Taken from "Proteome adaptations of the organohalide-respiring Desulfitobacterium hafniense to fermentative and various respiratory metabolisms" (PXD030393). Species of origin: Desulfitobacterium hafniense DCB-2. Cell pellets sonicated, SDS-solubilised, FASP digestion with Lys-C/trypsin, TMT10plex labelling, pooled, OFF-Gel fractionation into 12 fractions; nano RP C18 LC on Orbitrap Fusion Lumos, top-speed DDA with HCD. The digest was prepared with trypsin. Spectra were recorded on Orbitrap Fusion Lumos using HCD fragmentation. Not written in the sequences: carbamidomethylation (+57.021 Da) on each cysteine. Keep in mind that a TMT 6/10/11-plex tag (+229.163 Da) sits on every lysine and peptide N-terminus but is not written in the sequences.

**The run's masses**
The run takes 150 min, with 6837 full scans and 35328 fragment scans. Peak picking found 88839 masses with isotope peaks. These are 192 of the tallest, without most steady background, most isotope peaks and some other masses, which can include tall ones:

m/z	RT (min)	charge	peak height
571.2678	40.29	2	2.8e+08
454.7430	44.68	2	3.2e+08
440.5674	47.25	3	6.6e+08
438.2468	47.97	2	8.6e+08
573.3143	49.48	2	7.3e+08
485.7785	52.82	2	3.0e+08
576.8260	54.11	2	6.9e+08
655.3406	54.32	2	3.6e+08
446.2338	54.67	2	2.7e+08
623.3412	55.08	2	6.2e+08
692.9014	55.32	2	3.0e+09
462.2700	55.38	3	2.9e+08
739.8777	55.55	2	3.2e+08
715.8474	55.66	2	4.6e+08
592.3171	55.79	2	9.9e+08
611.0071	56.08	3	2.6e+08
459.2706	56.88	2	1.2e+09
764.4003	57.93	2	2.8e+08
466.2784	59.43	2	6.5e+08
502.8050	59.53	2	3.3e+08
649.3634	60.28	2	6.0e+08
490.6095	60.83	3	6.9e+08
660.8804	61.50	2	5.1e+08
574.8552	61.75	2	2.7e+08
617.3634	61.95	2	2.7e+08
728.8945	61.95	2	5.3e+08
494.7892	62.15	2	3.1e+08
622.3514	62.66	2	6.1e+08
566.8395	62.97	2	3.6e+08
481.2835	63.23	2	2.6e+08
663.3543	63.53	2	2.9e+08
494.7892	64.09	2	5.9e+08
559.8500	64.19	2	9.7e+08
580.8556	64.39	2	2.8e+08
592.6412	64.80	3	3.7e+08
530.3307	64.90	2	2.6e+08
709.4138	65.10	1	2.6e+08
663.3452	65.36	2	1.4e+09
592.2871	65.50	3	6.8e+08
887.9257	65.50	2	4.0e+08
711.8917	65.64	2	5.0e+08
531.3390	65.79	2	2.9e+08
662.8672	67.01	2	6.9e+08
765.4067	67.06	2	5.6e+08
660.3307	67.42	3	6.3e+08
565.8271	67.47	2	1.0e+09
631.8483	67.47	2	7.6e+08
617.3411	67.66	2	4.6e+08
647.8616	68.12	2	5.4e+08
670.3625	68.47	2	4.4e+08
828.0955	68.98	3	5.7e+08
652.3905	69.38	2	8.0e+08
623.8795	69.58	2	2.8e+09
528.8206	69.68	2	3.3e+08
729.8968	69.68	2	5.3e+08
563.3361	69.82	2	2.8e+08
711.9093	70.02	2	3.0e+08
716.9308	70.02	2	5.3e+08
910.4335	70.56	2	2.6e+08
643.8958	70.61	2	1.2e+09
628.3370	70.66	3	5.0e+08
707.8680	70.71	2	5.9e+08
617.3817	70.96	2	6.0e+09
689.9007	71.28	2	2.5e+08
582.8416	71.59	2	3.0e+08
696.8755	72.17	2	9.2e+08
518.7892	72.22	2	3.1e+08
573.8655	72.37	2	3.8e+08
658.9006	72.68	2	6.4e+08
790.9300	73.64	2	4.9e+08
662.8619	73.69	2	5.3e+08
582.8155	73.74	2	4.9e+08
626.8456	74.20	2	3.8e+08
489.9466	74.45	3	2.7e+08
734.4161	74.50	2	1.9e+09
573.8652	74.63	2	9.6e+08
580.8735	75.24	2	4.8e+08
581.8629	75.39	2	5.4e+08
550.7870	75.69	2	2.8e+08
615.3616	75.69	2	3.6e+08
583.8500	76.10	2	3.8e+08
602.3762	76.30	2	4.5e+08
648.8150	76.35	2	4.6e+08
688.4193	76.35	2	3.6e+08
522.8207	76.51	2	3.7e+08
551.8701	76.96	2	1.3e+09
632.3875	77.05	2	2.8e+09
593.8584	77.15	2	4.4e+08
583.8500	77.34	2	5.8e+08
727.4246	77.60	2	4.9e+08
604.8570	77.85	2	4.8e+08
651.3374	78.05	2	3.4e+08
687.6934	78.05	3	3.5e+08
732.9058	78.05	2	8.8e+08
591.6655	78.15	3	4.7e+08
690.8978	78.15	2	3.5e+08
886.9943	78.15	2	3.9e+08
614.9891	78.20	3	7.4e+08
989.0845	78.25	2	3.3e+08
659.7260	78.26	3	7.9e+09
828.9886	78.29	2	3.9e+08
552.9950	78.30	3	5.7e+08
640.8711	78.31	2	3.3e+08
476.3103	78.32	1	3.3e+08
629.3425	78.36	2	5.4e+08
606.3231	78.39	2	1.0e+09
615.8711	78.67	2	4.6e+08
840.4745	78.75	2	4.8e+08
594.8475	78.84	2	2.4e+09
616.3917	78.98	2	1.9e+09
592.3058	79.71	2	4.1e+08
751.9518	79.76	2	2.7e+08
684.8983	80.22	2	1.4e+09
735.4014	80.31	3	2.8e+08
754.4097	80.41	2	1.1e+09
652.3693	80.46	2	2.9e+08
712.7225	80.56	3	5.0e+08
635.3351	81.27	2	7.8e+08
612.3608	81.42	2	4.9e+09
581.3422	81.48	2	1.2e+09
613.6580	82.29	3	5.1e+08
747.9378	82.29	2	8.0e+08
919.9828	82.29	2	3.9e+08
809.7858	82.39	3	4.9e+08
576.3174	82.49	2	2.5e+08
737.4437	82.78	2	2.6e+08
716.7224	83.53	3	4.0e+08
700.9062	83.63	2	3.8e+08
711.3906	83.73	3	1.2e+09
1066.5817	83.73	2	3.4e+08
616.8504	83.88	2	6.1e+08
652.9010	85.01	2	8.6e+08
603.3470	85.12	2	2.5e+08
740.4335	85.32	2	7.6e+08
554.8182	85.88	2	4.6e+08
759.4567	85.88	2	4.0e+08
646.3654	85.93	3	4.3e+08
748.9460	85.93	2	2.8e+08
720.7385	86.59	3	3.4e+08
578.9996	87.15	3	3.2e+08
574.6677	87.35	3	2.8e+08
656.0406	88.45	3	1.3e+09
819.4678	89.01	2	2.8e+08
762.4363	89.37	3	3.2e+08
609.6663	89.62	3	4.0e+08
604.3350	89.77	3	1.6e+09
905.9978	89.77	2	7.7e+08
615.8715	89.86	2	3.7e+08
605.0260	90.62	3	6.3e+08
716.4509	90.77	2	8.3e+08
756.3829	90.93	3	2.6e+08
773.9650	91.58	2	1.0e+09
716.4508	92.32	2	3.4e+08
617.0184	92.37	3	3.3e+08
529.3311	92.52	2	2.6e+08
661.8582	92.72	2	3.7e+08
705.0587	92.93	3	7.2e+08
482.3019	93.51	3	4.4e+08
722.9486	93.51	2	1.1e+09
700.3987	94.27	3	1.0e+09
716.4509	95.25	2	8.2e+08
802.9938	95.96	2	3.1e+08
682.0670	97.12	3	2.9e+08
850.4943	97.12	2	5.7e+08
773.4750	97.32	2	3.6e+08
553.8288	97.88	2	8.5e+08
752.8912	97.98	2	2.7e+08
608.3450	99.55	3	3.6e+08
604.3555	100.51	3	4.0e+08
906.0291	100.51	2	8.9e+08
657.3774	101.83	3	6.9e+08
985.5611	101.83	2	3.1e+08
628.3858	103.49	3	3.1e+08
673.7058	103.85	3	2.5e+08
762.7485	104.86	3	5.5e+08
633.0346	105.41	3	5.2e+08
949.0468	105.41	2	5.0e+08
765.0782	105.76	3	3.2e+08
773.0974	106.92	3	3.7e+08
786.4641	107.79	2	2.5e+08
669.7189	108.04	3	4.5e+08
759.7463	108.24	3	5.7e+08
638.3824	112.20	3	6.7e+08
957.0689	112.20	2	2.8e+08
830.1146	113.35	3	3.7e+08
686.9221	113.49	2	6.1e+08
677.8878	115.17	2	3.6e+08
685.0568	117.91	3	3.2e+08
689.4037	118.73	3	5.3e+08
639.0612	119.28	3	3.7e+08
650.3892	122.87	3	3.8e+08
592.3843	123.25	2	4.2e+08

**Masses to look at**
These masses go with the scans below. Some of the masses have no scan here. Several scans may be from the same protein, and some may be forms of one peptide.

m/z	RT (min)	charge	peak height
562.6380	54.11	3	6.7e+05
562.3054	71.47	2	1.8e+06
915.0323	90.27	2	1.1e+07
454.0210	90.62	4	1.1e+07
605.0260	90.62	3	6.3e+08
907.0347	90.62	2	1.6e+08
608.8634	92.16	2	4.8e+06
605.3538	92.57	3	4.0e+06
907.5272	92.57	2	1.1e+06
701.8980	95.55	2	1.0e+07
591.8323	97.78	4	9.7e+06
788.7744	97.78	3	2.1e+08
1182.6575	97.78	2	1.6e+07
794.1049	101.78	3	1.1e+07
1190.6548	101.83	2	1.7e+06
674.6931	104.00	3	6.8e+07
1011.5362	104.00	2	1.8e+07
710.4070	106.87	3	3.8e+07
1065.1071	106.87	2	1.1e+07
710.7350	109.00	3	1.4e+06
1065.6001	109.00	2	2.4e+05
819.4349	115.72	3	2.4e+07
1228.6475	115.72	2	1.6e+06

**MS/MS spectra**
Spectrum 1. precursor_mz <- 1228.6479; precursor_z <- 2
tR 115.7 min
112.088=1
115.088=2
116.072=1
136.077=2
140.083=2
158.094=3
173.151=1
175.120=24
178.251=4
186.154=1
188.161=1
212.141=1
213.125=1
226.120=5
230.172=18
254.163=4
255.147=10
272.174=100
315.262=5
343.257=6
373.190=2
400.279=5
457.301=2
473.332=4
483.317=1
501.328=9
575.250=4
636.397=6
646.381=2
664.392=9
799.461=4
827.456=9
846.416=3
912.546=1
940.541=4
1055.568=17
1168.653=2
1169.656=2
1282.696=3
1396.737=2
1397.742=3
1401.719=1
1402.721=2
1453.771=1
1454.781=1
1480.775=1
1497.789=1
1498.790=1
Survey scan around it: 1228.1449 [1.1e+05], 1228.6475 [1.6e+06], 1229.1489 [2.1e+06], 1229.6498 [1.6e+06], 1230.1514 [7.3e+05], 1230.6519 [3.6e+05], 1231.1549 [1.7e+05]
Annotated peaks: 272.17 -> y2, 175.12 -> y1, 230.17 -> tag ion, 1055.57 -> b7, 255.15 -> y2-NH3, 501.33 -> b3, 664.39 -> b4, 827.46 -> b5, 343.26 -> b1, 636.40 -> a4, 226.12 -> int PQ, 315.26 -> a1, 400.28 -> b2, 799.46 -> a5, 575.25 -> int PQFSD, 940.54 -> b6, 473.33 -> a3, 254.16 -> y2-H2O, 158.09 -> y1-NH3, 1397.74 -> b10+i, 846.42 -> y7, 1282.70 -> b9, 1169.66 -> b8+i, 1168.65 -> b8, 1396.74 -> b10, 1402.72 -> y12+i, 373.19 -> int PQF, 136.08 -> Imm-Y, 646.38 -> b4-H2O, 1401.72 -> y12, 1480.78 -> b11-NH3, 1498.79 -> b11+i, 483.32 -> b3-H2O, 912.55 -> a6, 112.09 -> Imm-R-NH3, 1497.79 -> b11
Candidate: LGTYYLDLNNTLPQFSDPR
Chance of being right: 99%

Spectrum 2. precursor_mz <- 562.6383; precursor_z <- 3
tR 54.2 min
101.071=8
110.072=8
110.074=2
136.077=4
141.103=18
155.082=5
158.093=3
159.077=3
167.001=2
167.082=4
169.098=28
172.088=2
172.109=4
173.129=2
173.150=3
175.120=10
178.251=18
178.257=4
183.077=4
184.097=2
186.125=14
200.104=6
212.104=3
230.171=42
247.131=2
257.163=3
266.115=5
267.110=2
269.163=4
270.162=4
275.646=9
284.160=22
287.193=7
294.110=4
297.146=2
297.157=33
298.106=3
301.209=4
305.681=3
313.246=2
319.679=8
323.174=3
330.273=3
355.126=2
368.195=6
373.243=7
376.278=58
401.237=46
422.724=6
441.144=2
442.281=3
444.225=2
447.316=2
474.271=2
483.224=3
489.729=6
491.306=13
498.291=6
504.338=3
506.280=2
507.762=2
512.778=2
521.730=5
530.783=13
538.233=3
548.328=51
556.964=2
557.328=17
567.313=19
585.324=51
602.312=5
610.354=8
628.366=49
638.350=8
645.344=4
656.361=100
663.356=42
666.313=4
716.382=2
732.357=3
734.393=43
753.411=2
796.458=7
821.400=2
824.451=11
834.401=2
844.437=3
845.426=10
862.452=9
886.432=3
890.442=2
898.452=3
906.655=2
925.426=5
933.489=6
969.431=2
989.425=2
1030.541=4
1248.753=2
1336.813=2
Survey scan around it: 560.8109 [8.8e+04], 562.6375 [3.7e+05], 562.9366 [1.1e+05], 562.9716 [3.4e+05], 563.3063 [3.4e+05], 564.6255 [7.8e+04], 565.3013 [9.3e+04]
Annotated peaks: 656.36 -> b5, 376.28 -> y1, 585.32 -> b4, 548.33 -> y3, 628.37 -> a5, 401.24 -> b2, 734.39 -> y5, 663.36 -> y4, 230.17 -> tag ion, 297.16 -> int PAQ, 169.10 -> int AP, 567.31 -> b4-H2O, 141.10 -> int AP-CO, 557.33 -> a4, 491.31 -> y2, 824.45 -> b7, 845.43 -> y6-NH3, 862.45 -> y6, 638.35 -> b5-H2O, 101.07 -> Imm-Q, 796.46 -> a7, 287.19 -> b1, 373.24 -> a2, 200.10 -> int AQ, 422.72 -> y6-H2O^2, 368.20 -> int APAQ, 933.49 -> y7, 498.29 -> b3, 172.11 -> int AQ-CO, 1030.54 -> y8, 645.34 -> y4-H2O, 212.10 -> int NP, 483.22 -> int PAQAD, 159.08 -> int SA, 323.17 -> y4-H2O^2, 844.44 -> y6-H2O, 753.41 -> b6, 556.96 -> prec-NH3^3, 716.38 -> y5-H2O
Candidate: GNPSAPAQADGDK
Chance of being right: 99%

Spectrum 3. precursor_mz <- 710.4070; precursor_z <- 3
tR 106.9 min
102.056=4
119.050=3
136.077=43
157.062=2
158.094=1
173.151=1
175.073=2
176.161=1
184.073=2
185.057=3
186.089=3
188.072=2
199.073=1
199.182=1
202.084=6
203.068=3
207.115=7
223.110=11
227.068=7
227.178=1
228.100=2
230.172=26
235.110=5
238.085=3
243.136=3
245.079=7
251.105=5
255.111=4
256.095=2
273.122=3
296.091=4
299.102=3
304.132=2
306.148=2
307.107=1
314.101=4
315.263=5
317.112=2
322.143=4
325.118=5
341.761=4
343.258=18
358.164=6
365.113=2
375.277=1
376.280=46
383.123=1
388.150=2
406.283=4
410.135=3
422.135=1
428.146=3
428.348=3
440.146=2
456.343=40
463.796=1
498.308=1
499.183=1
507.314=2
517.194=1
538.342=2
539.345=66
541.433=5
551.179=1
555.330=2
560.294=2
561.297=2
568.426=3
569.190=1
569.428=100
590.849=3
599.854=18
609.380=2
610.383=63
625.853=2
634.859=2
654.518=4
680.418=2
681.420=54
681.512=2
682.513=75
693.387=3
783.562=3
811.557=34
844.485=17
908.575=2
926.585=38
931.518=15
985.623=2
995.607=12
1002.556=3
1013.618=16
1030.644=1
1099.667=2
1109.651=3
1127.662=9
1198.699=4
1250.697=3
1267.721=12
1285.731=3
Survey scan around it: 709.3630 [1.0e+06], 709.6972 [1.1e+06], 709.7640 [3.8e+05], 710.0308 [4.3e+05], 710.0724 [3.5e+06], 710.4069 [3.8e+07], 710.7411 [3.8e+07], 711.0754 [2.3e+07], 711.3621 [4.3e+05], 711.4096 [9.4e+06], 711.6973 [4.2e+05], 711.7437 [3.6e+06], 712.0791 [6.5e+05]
Annotated peaks: 569.43 -> b3, 682.51 -> b4, 539.35 -> y2, 610.38 -> y3, 681.42 -> y4, 376.28 -> y1, 136.08 -> Imm-Y, 456.34 -> b2, 926.59 -> b6, 811.56 -> b5, 230.17 -> tag ion, 343.26 -> b1, 844.49 -> y5, 1013.62 -> b7, 931.52 -> y6, 1267.72 -> b10-H2O, 995.61 -> b7-H2O, 223.11 -> int SY-CO, 1127.66 -> b8, 245.08 -> int ED, 227.07 -> int ED-H2O, 207.12 -> int YA-CO, 202.08 -> int SN, 358.16 -> int IED, 251.11 -> int SY, 541.43 -> a3, 315.26 -> a1, 235.11 -> int YA, 322.14 -> int ASY, 1198.70 -> b9, 255.11 -> int SNA-H2O, 654.52 -> a4, 102.06 -> Imm-E, 1285.73 -> b10, 243.14 -> int IE, 428.35 -> a2, 203.07 -> int DS, 299.10 -> int DSN-H2O, 783.56 -> a5, 1109.65 -> b8-H2O, 273.12 -> int SNA, 186.09 -> int NA, 185.06 -> int DS-H2O, 1002.56 -> y7, 317.11 -> int DSN, 1099.67 -> a8, 175.07 -> int DS-CO, 985.62 -> a7, 304.13 -> int ASY-H2O, 908.58 -> b6-H2O, 184.07 -> int SN-H2O, 388.15 -> int DSNA, 306.15 -> int YAA, 158.09 -> int NA-CO, 227.18 -> int LL, 199.18 -> int LL-CO
Candidate: LLLIEDSNASYAAYK
Chance of being right: 99%

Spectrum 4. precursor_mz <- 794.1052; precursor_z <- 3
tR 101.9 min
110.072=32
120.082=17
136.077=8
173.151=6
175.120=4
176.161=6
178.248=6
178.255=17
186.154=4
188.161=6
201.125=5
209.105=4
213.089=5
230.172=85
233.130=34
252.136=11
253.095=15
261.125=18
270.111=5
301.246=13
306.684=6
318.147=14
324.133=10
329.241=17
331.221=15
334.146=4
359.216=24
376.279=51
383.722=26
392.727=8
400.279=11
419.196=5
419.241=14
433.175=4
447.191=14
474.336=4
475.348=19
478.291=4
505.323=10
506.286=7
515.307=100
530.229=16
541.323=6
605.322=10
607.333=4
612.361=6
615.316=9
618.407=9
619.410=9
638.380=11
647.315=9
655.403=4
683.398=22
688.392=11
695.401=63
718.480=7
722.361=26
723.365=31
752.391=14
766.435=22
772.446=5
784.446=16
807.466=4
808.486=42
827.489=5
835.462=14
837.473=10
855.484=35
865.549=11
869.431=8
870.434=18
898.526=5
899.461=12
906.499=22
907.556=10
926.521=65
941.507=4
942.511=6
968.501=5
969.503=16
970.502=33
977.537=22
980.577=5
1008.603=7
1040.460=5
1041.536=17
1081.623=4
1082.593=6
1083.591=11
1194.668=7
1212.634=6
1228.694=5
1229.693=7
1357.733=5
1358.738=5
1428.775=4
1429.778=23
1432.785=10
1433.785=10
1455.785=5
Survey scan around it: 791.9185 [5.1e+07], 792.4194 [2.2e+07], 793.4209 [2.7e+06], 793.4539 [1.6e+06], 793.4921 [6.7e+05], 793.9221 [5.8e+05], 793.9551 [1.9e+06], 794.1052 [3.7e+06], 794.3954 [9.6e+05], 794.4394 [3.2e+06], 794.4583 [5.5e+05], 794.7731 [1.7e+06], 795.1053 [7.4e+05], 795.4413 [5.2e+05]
Annotated peaks: 515.31 -> b3, 230.17 -> tag ion, 926.52 -> b8, 695.40 -> y4, 376.28 -> y1, 808.49 -> y5, 855.48 -> b7, 766.44 -> b6-H2O, 683.40 -> b5, 475.35 -> y2, 329.24 -> b1, 784.45 -> b6, 318.15 -> int PYG, 447.19 -> int PYGE, 301.25 -> a1, 638.38 -> y3, 400.28 -> b2, 837.47 -> b7-H2O, 907.56 -> y6, 136.08 -> Imm-Y, 1008.60 -> y7, 1194.67 -> y9, 612.36 -> b4, 1358.74 -> y10+i, 827.49 -> a7, 1357.73 -> y10, 898.53 -> a8, 655.40 -> a5, 334.15 -> int LGM(+31.99)
Candidate: VADPATAAPYGETVLGM(+31.99)VK
Chance of being right: 90%

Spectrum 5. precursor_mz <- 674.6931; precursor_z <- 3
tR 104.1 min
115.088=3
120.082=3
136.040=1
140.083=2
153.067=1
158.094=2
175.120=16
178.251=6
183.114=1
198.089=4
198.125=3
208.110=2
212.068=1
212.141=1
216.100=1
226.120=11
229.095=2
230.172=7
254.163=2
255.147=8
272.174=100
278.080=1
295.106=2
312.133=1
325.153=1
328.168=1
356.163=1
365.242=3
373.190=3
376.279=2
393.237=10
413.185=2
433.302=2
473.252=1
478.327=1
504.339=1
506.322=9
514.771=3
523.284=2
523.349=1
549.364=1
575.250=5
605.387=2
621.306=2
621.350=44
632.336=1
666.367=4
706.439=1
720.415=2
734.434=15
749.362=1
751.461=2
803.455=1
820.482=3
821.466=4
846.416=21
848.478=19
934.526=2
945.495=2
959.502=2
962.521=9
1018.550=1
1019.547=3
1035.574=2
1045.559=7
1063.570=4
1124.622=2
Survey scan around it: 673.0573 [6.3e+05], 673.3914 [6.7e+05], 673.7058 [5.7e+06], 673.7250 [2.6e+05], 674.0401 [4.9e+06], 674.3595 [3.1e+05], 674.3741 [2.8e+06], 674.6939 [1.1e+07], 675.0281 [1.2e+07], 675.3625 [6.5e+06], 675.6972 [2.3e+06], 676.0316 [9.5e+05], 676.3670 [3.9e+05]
Relative to scan 1, this peptide measures about 434.22 Da lighter. Recurring here: that scan's y1, y2 and y7. Shifted by that mass: scan 1's b5 to 393.24 (b1 here), b6 to 506.32 (b2 here), b7 to 621.35 (b3 here), b8 to 734.43 (b4 here), b9 to 848.48 (b5 here).
Annotated peaks: 272.17 -> y2, 621.35 -> b3, 846.42 -> y7, 848.48 -> b5, 175.12 -> y1, 734.43 -> b4, 226.12 -> int PQ, 393.24 -> b1, 506.32 -> b2, 962.52 -> b6, 255.15 -> y2-NH3, 230.17 -> tag ion, 1045.56 -> b7-H2O, 575.25 -> int PQFSD, 1063.57 -> b7, 198.09 -> int NT-H2O, 120.08 -> Imm-F, 373.19 -> int PQF, 820.48 -> a5, 198.13 -> int PQ-CO, 365.24 -> a1, 945.50 -> b6-NH3, 254.16 -> y2-H2O, 1035.57 -> a7, 158.09 -> y1-NH3, 959.50 -> y8, 621.31 -> y5, 229.10 -> int NN, 934.53 -> a6, 216.10 -> int NT, 478.33 -> a2, 706.44 -> a4, 749.36 -> y6
Candidate: YLDLNNTLPQFSDPR
Chance of being right: 99%

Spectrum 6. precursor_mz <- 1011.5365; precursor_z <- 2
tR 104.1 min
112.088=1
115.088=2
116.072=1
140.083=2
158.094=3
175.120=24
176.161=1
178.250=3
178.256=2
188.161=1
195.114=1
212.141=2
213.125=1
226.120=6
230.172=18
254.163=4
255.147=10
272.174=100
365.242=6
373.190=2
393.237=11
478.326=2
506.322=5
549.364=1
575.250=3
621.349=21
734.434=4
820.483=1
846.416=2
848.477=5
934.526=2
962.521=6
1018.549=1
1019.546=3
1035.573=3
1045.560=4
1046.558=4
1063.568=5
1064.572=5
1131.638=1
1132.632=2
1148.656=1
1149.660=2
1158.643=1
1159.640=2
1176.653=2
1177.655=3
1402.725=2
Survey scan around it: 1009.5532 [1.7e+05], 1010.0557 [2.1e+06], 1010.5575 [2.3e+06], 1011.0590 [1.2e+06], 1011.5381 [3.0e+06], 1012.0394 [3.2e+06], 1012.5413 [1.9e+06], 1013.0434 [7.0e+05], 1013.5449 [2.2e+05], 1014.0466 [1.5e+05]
Same neutral mass as scan 5, in a different charge state and at about the same time. Recurring here: scan 5's b3, b4, b5, b6, b7, y1, y2 and y7.
Annotated peaks: 272.17 -> y2, 175.12 -> y1, 621.35 -> b3, 230.17 -> tag ion, 393.24 -> b1, 255.15 -> y2-NH3, 962.52 -> b6, 365.24 -> a1, 226.12 -> int PQ, 1064.57 -> b7+i, 1063.57 -> b7, 848.48 -> b5, 506.32 -> b2, 1046.56 -> b7-H2O+i, 734.43 -> b4, 254.16 -> y2-H2O, 1045.56 -> b7-H2O, 158.09 -> y1-NH3, 575.25 -> int PQFSD, 1035.57 -> a7, 1176.65 -> b8, 846.42 -> y7, 934.53 -> a6, 478.33 -> a2, 1159.64 -> b8-H2O+i, 373.19 -> int PQF, 1149.66 -> a8+i, 1148.66 -> a8, 1158.64 -> b8-H2O, 820.48 -> a5, 112.09 -> Imm-R-NH3
Candidate: YLDLNNTLPQFSDPR
Chance of being right: 99%

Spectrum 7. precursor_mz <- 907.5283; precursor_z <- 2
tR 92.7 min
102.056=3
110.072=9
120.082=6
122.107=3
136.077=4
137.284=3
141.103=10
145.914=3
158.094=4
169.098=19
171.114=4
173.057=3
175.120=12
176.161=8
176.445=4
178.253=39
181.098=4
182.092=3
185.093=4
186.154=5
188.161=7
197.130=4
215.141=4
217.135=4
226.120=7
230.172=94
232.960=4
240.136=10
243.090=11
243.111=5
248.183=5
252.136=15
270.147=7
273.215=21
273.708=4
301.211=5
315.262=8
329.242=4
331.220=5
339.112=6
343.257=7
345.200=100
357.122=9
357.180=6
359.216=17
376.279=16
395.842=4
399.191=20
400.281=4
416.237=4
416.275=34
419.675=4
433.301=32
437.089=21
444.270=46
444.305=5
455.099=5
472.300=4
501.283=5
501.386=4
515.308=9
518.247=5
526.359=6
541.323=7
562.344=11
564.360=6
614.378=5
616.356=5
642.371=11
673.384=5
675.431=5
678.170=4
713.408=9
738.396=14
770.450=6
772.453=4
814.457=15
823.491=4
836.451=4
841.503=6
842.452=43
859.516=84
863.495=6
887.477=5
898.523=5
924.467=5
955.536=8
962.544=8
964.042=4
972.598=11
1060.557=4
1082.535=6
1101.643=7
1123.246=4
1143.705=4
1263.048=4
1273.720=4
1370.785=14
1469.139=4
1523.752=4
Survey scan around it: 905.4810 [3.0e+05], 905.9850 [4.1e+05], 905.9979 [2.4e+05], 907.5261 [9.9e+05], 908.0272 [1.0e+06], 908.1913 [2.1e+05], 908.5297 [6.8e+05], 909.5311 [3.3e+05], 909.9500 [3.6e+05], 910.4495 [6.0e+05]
Annotated peaks: 345.20 -> b1, 230.17 -> tag ion, 859.52 -> y6, 444.27 -> b2, 842.45 -> b6, 416.28 -> a2, 433.30 -> y2, 399.19 -> int PTAE, 376.28 -> y1, 814.46 -> a6, 252.14 -> int PTA-H2O, 1370.79 -> y11, 562.34 -> y3, 642.37 -> b4, 972.60 -> y7, 713.41 -> b5, 955.54 -> b7, 1101.64 -> y8, 270.15 -> int PTA, 541.32 -> b3, 841.50 -> y6-H2O, 898.52 -> prec-H2O^2, 614.38 -> a4, 675.43 -> y4, 1273.72 -> y10, 185.09 -> int PS, 197.13 -> int VP, 102.06 -> Imm-E
Candidate: DVPTAEIPSLQ(+0.98)GK
Chance of being right: 99%

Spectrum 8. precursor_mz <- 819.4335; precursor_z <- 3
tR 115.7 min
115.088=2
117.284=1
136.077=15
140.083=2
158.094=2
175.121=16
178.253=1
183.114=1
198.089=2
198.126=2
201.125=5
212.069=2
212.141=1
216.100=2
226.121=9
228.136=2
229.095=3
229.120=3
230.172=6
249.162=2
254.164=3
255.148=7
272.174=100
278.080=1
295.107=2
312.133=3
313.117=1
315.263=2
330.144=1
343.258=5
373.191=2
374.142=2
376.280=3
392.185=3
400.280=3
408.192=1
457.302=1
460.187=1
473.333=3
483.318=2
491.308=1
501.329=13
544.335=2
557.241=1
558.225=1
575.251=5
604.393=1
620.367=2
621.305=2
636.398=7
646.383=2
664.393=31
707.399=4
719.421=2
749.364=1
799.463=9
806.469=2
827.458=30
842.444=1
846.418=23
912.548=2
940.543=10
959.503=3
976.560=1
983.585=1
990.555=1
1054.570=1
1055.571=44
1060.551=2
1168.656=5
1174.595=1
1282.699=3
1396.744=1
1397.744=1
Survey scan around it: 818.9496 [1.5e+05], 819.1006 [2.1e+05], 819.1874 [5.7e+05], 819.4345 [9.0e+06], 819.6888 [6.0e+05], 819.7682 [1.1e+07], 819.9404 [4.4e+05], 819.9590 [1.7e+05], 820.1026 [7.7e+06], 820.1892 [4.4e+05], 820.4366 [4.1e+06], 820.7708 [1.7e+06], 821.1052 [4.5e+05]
The same neutral mass as scan 1, at another charge and at about the same time. The peaks in common include that scan's b6, b7, b8, b9, b10, y1, y2 and y7.
Annotated peaks: 272.17 -> y2, 1055.57 -> b7, 664.39 -> b4, 827.46 -> b5, 846.42 -> y7, 175.12 -> y1, 136.08 -> Imm-Y, 501.33 -> b3, 940.54 -> b6, 226.12 -> int PQ, 799.46 -> a5, 636.40 -> a4, 255.15 -> y2-NH3, 230.17 -> tag ion, 575.25 -> int PQFSD, 1168.66 -> b8, 201.13 -> int LD-CO, 343.26 -> b1, 229.12 -> int LD, 959.50 -> y8, 1282.70 -> b9, 312.13 -> int NNT-H2O, 400.28 -> b2, 473.33 -> a3, 254.16 -> y2-H2O, 229.10 -> int NN, 392.19 -> int YLD, 315.26 -> a1, 646.38 -> b4-H2O, 912.55 -> a6, 373.19 -> int PQF, 158.09 -> y1-NH3, 198.13 -> int PQ-CO, 216.10 -> int NT, 1060.55 -> y9, 621.31 -> y5, 198.09 -> int NT-H2O, 483.32 -> b3-H2O, 228.14 -> int LN, 1174.60 -> y10, 330.14 -> int NNT, 749.36 -> y6, 1397.74 -> b10+i, 1396.74 -> b10
Candidate: LGTYYLDLNNTLPQFSDPR
Chance of being right: 99%

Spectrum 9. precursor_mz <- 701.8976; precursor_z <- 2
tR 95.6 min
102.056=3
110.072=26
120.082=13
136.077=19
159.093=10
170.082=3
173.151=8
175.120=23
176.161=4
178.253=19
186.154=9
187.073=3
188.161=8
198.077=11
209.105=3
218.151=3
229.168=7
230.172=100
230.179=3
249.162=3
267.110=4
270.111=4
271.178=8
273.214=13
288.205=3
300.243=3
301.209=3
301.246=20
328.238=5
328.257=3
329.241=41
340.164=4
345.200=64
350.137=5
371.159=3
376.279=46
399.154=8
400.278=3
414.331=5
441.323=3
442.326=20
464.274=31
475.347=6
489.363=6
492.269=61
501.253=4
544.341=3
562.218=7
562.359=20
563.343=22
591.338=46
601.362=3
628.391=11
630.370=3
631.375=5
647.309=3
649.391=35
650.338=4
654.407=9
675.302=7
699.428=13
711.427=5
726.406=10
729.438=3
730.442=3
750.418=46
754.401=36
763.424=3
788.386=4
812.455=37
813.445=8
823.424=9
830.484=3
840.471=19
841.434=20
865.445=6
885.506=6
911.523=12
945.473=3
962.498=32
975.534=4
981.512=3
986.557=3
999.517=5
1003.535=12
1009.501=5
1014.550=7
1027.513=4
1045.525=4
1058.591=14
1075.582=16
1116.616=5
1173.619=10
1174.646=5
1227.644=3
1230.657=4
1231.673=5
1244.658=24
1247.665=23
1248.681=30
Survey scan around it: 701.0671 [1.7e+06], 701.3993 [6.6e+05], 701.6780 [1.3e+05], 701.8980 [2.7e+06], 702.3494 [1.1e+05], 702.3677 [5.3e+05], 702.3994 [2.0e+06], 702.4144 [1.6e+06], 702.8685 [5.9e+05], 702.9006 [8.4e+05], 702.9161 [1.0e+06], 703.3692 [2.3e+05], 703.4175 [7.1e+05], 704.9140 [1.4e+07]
Annotated peaks: 230.17 -> tag ion, 345.20 -> b1, 492.27 -> b2, 591.34 -> b3, 376.28 -> y1, 812.46 -> y4, 754.40 -> b4, 649.39 -> y3, 464.27 -> a2, 563.34 -> a3, 562.36 -> y2, 841.43 -> b5, 136.08 -> Imm-Y, 1058.59 -> y6, 120.08 -> Imm-F, 911.52 -> y5, 726.41 -> a4, 159.09 -> Imm-W, 823.42 -> b5-H2O, 813.45 -> a5, 1009.50 -> b6-H2O, 631.38 -> y3-H2O, 999.52 -> a6, 1027.51 -> b6
Candidate: DFVYSWK
Chance of being right: 99%
Probably mixed in: VIPDGEYILR, 2+, precursor 702.41. Ions: 175.12 -> y1, 288.21 -> y2, 442.33 -> b2, 654.41 -> b4, 711.43 -> b5, 750.42 -> y6, 840.47 -> b6, 865.45 -> y7, 962.50 -> y8, 1003.54 -> b7, 1075.58 -> y9, 1116.62 -> b8

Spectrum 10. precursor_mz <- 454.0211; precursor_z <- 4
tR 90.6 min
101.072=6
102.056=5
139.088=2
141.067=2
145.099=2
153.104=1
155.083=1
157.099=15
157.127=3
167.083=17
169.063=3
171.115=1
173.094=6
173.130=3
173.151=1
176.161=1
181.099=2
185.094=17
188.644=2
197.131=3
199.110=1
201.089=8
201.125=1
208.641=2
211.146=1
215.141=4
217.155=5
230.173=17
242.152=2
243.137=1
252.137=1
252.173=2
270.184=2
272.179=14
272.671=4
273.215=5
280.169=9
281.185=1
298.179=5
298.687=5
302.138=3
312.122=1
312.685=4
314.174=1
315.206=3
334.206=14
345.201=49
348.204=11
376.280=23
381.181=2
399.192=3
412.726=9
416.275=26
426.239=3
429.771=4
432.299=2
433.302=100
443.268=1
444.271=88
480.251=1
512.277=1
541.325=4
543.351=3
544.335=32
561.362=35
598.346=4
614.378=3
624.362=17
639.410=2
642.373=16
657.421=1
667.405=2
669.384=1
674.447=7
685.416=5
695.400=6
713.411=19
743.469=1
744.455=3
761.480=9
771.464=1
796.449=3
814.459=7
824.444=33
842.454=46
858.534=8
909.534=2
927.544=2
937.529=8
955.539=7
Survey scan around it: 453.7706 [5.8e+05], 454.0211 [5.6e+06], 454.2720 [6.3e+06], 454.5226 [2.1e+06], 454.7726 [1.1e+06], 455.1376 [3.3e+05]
Against scan 7, the neutral mass is about 0.99 Da lighter. Shared peaks include that scan's b2, b3, b4, b5, b6, b7, y1 and y2. Shifted by that mass: that scan's y3 to 561.36, y4 to 674.45, y6 to 858.53.
Annotated peaks: 433.30 -> y2, 444.27 -> b2, 345.20 -> b1, 842.45 -> b6, 561.36 -> y3, 824.44 -> b6-H2O, 544.34 -> y3-NH3, 416.28 -> a2, 376.28 -> y1, 713.41 -> b5, 624.36 -> b4-H2O, 185.09 -> int PS, 167.08 -> int PS-H2O, 230.17 -> tag ion, 642.37 -> b4, 157.10 -> int PS-CO, 280.17 -> int VPT-H2O, 761.48 -> y5, 201.09 -> int AE, 858.53 -> y6, 937.53 -> b7-H2O, 955.54 -> b7, 674.45 -> y4, 814.46 -> a6, 173.09 -> int TA, 101.07 -> Imm-Q, 695.40 -> b5-H2O, 102.06 -> Imm-E, 217.16 -> y2^2, 298.18 -> int VPT, 685.42 -> a5, 429.77 -> y6^2, 272.67 -> y3-NH3^2, 215.14 -> int EI-CO, 541.33 -> b3, 173.13 -> int SL-CO, 399.19 -> int PTAE, 614.38 -> a4, 302.14 -> int TAE, 426.24 -> int PSLQ, 543.35 -> y3-H2O, 744.46 -> y5-NH3, 197.13 -> int VP, 181.10 -> int PT-H2O, 242.15 -> int LQ, 208.64 -> y2-NH3^2, 145.10 -> int TA-CO, 188.64 -> y1^2, 927.54 -> a7, 155.08 -> int TA-H2O, 314.17 -> int AEI, 201.13 -> int SL, 211.15 -> int IP, 171.12 -> int PT-CO, 243.14 -> int EI, 281.19 -> y3^2, 743.47 -> y5-H2O, 512.28 -> int PTAEI, 199.11 -> int PT, 657.42 -> y4-NH3
Candidate: DVPTAEIPSLQGK
Chance of being right: 99%

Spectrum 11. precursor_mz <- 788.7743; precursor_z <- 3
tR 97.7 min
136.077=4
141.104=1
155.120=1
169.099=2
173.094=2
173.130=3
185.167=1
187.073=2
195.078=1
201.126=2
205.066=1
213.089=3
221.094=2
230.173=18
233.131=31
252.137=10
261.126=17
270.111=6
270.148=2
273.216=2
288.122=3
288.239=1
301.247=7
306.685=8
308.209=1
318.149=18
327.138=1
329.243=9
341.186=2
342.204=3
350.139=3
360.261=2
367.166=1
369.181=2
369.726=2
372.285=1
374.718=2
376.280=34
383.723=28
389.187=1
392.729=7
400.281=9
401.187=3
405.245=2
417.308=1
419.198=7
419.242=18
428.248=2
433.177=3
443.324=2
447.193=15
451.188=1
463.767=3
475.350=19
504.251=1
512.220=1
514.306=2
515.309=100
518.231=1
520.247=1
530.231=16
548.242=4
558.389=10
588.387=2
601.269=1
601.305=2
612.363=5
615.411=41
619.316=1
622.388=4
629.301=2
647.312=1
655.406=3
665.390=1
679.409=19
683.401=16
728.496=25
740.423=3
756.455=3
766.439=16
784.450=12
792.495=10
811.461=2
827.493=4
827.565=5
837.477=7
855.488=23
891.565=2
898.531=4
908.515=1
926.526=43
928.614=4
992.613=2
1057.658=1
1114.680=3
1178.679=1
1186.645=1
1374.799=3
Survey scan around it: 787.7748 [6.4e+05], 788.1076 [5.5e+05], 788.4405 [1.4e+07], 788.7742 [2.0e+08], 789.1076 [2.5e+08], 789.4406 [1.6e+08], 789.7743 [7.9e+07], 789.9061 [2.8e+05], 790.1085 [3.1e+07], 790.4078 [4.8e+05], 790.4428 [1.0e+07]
Against scan 4, the neutral mass is about 15.99 Da lighter. Recurring here: scan 4's b3, b4, b5, b6, b7, b8, y1 and y2. Shifted by that mass: scan 4's y3 to 622.39, y4 to 679.41, y5 to 792.50, y6 to 891.57, y7 to 992.61.
Annotated peaks: 515.31 -> b3, 926.53 -> b8, 615.41 -> y4-CH4SO, 376.28 -> y1, 233.13 -> int PY-CO, 728.50 -> y5-CH4SO, 855.49 -> b7, 475.35 -> y2, 679.41 -> y4, 318.15 -> int PYG, 230.17 -> tag ion, 261.13 -> int PY, 683.40 -> b5, 766.44 -> b6-H2O, 447.19 -> int PYGE, 784.45 -> b6, 252.14 -> int PAT-H2O, 792.50 -> y5, 558.39 -> y3-CH4SO, 329.24 -> b1, 400.28 -> b2, 301.25 -> a1, 837.48 -> b7-H2O, 270.11 -> int GET-H2O, 612.36 -> b4, 827.57 -> y6-CH4SO, 136.08 -> Imm-Y, 622.39 -> y3, 928.61 -> y7-CH4SO, 548.24 -> int PYGET, 827.49 -> a7, 898.53 -> a8, 655.41 -> a5, 350.14 -> int YGE, 288.12 -> int GET, 173.13 -> int TV-CO, 1114.68 -> y9-CH4SO, 756.46 -> a6, 213.09 -> int DP, 1374.80 -> y11-CH4SO, 341.19 -> int PATA, 221.09 -> int YG, 891.57 -> y6, 187.07 -> int AD, 169.10 -> int PA, 201.13 -> int TV, 173.09 -> int AT, 992.61 -> y7, 270.15 -> int PAT, 141.10 -> int PA-CO, 908.52 -> b8-H2O, 205.07 -> int GM(+15.99), 389.19 -> int APYG, 1186.65 -> b10, 647.31 -> int PYGETV, 451.19 -> int YGET, 665.39 -> b5-H2O, 1057.66 -> y8-CH4SO, 372.29 -> a2, 1178.68 -> y9
Candidate: VADPATAAPYGETVLGM(+15.99)VK
Chance of being right: 99%

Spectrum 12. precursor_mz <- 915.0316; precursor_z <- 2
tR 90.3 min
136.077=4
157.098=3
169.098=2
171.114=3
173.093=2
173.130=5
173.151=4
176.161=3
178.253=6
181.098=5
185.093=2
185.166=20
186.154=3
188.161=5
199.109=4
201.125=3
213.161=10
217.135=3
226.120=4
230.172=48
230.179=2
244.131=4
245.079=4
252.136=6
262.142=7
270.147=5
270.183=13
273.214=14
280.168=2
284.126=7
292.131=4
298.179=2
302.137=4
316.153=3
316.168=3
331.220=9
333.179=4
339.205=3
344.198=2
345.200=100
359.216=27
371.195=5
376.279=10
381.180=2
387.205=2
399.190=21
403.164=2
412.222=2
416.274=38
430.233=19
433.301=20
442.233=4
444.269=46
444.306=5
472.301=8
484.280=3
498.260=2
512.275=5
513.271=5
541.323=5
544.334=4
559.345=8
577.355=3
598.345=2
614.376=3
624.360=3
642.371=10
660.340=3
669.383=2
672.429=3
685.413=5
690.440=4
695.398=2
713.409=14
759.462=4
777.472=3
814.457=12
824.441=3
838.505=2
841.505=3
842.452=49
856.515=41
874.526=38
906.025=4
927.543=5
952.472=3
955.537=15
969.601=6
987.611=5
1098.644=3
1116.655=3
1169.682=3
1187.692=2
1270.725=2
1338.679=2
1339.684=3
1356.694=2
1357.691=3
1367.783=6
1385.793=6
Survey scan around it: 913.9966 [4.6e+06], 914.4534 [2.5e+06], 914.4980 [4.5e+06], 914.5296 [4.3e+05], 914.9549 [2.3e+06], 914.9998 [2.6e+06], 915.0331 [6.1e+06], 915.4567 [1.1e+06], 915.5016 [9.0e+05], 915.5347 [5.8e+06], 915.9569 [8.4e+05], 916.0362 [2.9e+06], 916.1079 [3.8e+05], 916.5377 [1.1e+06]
Annotated peaks: none
Candidate: not identified

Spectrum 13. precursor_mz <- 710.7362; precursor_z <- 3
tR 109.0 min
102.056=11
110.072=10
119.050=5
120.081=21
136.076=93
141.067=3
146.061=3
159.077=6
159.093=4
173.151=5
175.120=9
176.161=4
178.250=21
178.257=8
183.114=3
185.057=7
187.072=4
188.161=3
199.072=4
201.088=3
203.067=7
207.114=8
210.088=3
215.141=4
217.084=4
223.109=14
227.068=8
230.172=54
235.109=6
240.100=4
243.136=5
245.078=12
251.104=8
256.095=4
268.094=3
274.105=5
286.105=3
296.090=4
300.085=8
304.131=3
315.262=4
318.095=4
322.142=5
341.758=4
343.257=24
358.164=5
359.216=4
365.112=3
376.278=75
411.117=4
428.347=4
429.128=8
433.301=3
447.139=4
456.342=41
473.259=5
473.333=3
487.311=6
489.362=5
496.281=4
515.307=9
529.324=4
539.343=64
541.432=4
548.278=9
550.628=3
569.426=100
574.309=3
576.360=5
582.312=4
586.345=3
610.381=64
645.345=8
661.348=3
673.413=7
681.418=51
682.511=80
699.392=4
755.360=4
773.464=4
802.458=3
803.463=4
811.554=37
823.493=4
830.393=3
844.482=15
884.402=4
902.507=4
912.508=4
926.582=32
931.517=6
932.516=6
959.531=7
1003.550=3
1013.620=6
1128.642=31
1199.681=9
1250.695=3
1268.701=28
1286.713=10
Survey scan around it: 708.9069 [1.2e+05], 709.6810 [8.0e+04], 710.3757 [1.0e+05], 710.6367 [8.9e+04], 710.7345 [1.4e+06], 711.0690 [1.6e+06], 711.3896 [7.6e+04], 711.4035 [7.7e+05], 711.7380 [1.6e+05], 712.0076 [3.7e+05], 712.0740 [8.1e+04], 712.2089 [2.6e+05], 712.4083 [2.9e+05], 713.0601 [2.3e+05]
Compared with scan 3, the neutral mass is about 0.99 Da heavier. Recurring here: that scan's b6, b7, y1, y2, y3, y4, y5 and y6. Shifted by that mass: scan 3's b8 to 1128.64, b9 to 1199.68, b10 to 1286.71.
Annotated peaks: 569.43 -> b3, 136.08 -> Imm-Y, 682.51 -> b4, 376.28 -> y1, 539.34 -> y2, 610.38 -> y3, 230.17 -> tag ion, 681.42 -> y4, 456.34 -> b2, 811.55 -> b5, 926.58 -> b6, 1128.64 -> b8, 1268.70 -> b10-H2O, 343.26 -> b1, 844.48 -> y5, 223.11 -> int SY-CO, 245.08 -> int ED, 102.06 -> Imm-E, 1286.71 -> b10, 1199.68 -> b9, 207.11 -> int YA-CO, 300.09 -> int DSN(+0.98)-H2O, 227.07 -> int ED-H2O, 251.10 -> int SY, 185.06 -> int DS-H2O, 203.07 -> int DS, 159.08 -> int AS, 932.52 -> y6+i, 1013.62 -> b7, 931.52 -> y6, 235.11 -> int YA, 243.14 -> int IE, 358.16 -> int IED, 322.14 -> int ASY, 274.11 -> int SN(+0.98)A, 428.35 -> a2, 215.14 -> int IE-CO, 318.10 -> int DSN(+0.98), 315.26 -> a1, 447.14 -> int EDSN(+0.98), 256.10 -> int SN(+0.98)A-H2O, 541.43 -> a3, 187.07 -> int N(+0.98)A, 217.08 -> int ED-CO, 304.13 -> int ASY-H2O, 141.07 -> int AS-H2O
Candidate: LLLIEDSN(+0.98)ASYAAYK
Chance of being right: 99%

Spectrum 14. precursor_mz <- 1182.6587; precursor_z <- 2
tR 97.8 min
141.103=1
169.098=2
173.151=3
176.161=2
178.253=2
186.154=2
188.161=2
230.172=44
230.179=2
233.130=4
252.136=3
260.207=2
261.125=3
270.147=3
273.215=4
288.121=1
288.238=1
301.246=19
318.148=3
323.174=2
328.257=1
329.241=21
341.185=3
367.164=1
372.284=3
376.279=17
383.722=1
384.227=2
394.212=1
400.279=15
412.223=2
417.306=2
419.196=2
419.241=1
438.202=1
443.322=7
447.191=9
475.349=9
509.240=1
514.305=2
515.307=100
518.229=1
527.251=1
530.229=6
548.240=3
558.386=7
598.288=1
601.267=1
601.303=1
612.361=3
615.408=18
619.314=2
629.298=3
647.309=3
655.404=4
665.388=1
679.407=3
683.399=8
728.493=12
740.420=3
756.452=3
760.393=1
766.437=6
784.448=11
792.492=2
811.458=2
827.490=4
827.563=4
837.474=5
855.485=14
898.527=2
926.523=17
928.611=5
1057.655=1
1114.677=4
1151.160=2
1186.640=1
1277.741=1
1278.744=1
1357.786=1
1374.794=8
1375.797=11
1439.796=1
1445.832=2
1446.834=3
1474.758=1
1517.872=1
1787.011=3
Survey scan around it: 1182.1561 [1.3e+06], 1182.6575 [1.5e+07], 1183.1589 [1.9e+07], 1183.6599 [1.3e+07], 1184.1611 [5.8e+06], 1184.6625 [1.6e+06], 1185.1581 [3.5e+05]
The same neutral mass as scan 11, at another charge and at about the same time. The peaks in common include scan 11's b6, b7, b8, b10, y1, y2, y4 and y5.
Annotated peaks: 515.31 -> b3, 230.17 -> tag ion, 329.24 -> b1, 301.25 -> a1, 615.41 -> y4-CH4SO, 926.52 -> b8, 376.28 -> y1, 400.28 -> b2, 855.49 -> b7, 728.49 -> y5-CH4SO, 1375.80 -> y11-CH4SO+i, 784.45 -> b6, 475.35 -> y2, 447.19 -> int PYGE, 683.40 -> b5, 1374.79 -> y11-CH4SO, 558.39 -> y3-CH4SO, 766.44 -> b6-H2O, 837.47 -> b7-H2O, 928.61 -> y7-CH4SO, 233.13 -> int PY-CO, 1114.68 -> y9-CH4SO, 827.56 -> y6-CH4SO, 655.40 -> a5, 827.49 -> a7, 261.13 -> int PY, 612.36 -> b4, 756.45 -> a6, 372.28 -> a2, 318.15 -> int PYG, 341.19 -> int PATA, 548.24 -> int PYGET, 270.15 -> int PAT, 1446.83 -> y12-CH4SO+i, 679.41 -> y4, 647.31 -> int PYGETV, 252.14 -> int PAT-H2O, 412.22 -> int PATAA, 169.10 -> int PA, 898.53 -> a8, 792.49 -> y5, 1445.83 -> y12-CH4SO, 141.10 -> int PA-CO, 665.39 -> b5-H2O, 1278.74 -> y10-CH4SO+i, 1057.66 -> y8-CH4SO, 1277.74 -> y10-CH4SO, 1186.64 -> b10, 288.12 -> int GET
Candidate: VADPATAAPYGETVLGM(+15.99)VK
Chance of being right: 99%

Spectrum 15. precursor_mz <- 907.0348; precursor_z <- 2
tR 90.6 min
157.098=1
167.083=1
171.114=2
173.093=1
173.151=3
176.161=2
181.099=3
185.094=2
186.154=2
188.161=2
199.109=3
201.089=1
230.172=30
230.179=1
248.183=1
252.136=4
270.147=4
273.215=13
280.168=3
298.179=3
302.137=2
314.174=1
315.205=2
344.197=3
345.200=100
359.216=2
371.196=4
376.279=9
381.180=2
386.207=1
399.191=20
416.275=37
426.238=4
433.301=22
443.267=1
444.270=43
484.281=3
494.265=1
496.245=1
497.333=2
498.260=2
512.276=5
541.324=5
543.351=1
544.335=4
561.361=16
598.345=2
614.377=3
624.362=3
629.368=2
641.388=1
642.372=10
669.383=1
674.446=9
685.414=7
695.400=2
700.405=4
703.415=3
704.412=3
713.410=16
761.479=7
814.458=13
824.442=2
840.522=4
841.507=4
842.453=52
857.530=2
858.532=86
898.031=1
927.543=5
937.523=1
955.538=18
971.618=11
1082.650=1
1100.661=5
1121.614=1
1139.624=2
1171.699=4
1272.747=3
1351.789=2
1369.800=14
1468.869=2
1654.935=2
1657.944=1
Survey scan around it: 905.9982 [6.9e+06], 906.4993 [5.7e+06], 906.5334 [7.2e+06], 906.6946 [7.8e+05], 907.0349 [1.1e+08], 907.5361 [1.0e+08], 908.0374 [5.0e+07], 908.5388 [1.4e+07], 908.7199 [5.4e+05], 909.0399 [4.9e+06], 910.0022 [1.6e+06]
Same neutral mass as scan 10, at another charge and at about the same time. The peaks in common include that scan's b6, b7, y1, y2, y3, y4, y5 and y6.
Annotated peaks: 345.20 -> b1, 858.53 -> y6, 842.45 -> b6, 444.27 -> b2, 416.28 -> a2, 230.17 -> tag ion, 433.30 -> y2, 399.19 -> int PTAE, 955.54 -> b7, 561.36 -> y3, 713.41 -> b5, 1369.80 -> y11, 814.46 -> a6, 971.62 -> y7, 642.37 -> b4, 674.45 -> y4, 376.28 -> y1, 685.41 -> a5, 761.48 -> y5, 512.28 -> int PTAEI, 541.32 -> b3, 927.54 -> a7, 1100.66 -> y8, 544.34 -> y3-NH3, 841.51 -> y6-NH3, 270.15 -> int PTA, 252.14 -> int PTA-H2O, 1171.70 -> y9, 840.52 -> y6-H2O, 426.24 -> int PSLQ, 199.11 -> int PT, 614.38 -> a4, 298.18 -> int VPT, 280.17 -> int VPT-H2O, 1272.75 -> y10, 181.10 -> int PT-H2O, 624.36 -> b4-H2O, 695.40 -> b5-H2O, 302.14 -> int TAE, 185.09 -> int PS, 824.44 -> b6-H2O, 1139.62 -> b9, 1468.87 -> y12, 171.11 -> int PT-CO, 1351.79 -> y11-H2O, 1082.65 -> y8-H2O, 201.09 -> int AE, 937.52 -> b7-H2O, 167.08 -> int PS-H2O, 314.17 -> int AEI, 898.03 -> prec-H2O^2, 1121.61 -> b9-H2O, 543.35 -> y3-H2O, 173.09 -> int TA, 157.10 -> int PS-CO, 386.21 -> int SLQG
Candidate: DVPTAEIPSLQGK
Chance of being right: 99%

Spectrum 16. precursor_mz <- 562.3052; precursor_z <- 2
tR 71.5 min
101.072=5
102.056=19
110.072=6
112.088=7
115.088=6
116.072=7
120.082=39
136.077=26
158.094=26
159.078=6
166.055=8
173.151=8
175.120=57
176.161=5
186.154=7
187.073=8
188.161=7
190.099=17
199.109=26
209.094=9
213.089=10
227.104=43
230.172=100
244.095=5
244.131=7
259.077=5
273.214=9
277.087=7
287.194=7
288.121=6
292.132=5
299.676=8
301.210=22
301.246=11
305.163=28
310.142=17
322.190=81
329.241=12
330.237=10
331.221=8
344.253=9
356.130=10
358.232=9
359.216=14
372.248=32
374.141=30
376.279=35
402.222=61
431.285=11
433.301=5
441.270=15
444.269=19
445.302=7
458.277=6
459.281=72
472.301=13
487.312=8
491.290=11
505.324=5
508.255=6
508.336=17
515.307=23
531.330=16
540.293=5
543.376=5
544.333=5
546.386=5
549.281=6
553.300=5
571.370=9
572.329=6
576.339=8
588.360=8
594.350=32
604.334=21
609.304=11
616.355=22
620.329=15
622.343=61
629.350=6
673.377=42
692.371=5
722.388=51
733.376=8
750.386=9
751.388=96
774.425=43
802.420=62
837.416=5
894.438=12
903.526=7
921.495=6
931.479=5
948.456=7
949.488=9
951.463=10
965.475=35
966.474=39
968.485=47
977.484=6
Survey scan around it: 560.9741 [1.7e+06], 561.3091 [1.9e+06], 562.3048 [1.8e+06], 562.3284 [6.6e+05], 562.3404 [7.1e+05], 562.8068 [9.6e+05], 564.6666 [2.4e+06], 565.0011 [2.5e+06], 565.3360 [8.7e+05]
Annotated peaks: 230.17 -> tag ion, 322.19 -> y2, 802.42 -> b6, 175.12 -> y1, 774.43 -> a6, 673.38 -> b5, 120.08 -> Imm-F, 305.16 -> y2-NH3, 158.09 -> y1-NH3, 301.21 -> b1, 616.36 -> b4, 102.06 -> Imm-E, 949.49 -> b7, 273.21 -> a1, 588.36 -> a4, 112.09 -> Imm-R-NH3, 921.50 -> a7, 508.26 -> y4, 553.30 -> prec-H2O^2, 931.48 -> b7-H2O
Candidate: AVTDGEFR
Chance of being right: 90%

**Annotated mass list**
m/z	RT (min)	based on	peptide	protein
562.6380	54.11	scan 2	GNPSAPAQADGDK	Extracellular solute-binding protein family 5 (B8FZX8)
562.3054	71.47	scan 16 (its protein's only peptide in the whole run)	AVTDGEFR	Cobalamin-independent methionine synthase MetE C-terminal/archaeal domain-containing protein (Q24QM5) (rests on one peptide)
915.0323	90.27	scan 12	unlabelled	-
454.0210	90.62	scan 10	DVPTAEIPSLQGK	Extracellular solute-binding protein family 5 (B8FZX8)
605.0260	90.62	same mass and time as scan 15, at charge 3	DVPTAEIPSLQGK	Extracellular solute-binding protein family 5 (B8FZX8)
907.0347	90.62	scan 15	DVPTAEIPSLQGK	Extracellular solute-binding protein family 5 (B8FZX8)
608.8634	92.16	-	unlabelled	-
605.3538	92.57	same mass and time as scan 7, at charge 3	DVPTAEIPSLQ(+0.98)GK	Extracellular solute-binding protein family 5 (B8FZX8)
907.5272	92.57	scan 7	DVPTAEIPSLQ(+0.98)GK	Extracellular solute-binding protein family 5 (B8FZX8)
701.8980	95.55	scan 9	DFVYSWK	Extracellular solute-binding protein family 5 (B8FZX8)
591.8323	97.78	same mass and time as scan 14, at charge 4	VADPATAAPYGETVLGM(+15.99)VK	Extracellular solute-binding protein family 5 (B8FZX8)
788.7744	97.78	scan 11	VADPATAAPYGETVLGM(+15.99)VK	Extracellular solute-binding protein family 5 (B8FZX8)
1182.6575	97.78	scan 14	VADPATAAPYGETVLGM(+15.99)VK	Extracellular solute-binding protein family 5 (B8FZX8)
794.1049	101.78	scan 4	VADPATAAPYGETVLGM(+31.99)VK	Extracellular solute-binding protein family 5 (B8FZX8)
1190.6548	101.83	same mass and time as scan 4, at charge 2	VADPATAAPYGETVLGM(+31.99)VK	Extracellular solute-binding protein family 5 (B8FZX8)
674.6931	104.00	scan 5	YLDLNNTLPQFSDPR	Extracellular solute-binding protein family 5 (B8FZX8)
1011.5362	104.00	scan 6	YLDLNNTLPQFSDPR	Extracellular solute-binding protein family 5 (B8FZX8)
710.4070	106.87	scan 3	LLLIEDSNASYAAYK	Extracellular solute-binding protein family 5 (B8FZX8)
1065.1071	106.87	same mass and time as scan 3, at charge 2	LLLIEDSNASYAAYK	Extracellular solute-binding protein family 5 (B8FZX8)
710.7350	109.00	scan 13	LLLIEDSN(+0.98)ASYAAYK	Extracellular solute-binding protein family 5 (B8FZX8)
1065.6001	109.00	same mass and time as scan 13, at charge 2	LLLIEDSN(+0.98)ASYAAYK	Extracellular solute-binding protein family 5 (B8FZX8)
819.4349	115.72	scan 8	LGTYYLDLNNTLPQFSDPR	Extracellular solute-binding protein family 5 (B8FZX8)
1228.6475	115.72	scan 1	LGTYYLDLNNTLPQFSDPR	Extracellular solute-binding protein family 5 (B8FZX8)

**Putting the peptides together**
- Scans 1, 2, 3, 4, 5, 6, 7, 8, 9, 10, 11, 13, 14 and 15: 7 peptides of Extracellular solute-binding protein family 5 (Dhaf_3016, B8FZX8). These scans cover residues 23-35, 118-124, 126-144, 247-261, 270-282 and 291-309 of its 545 residues.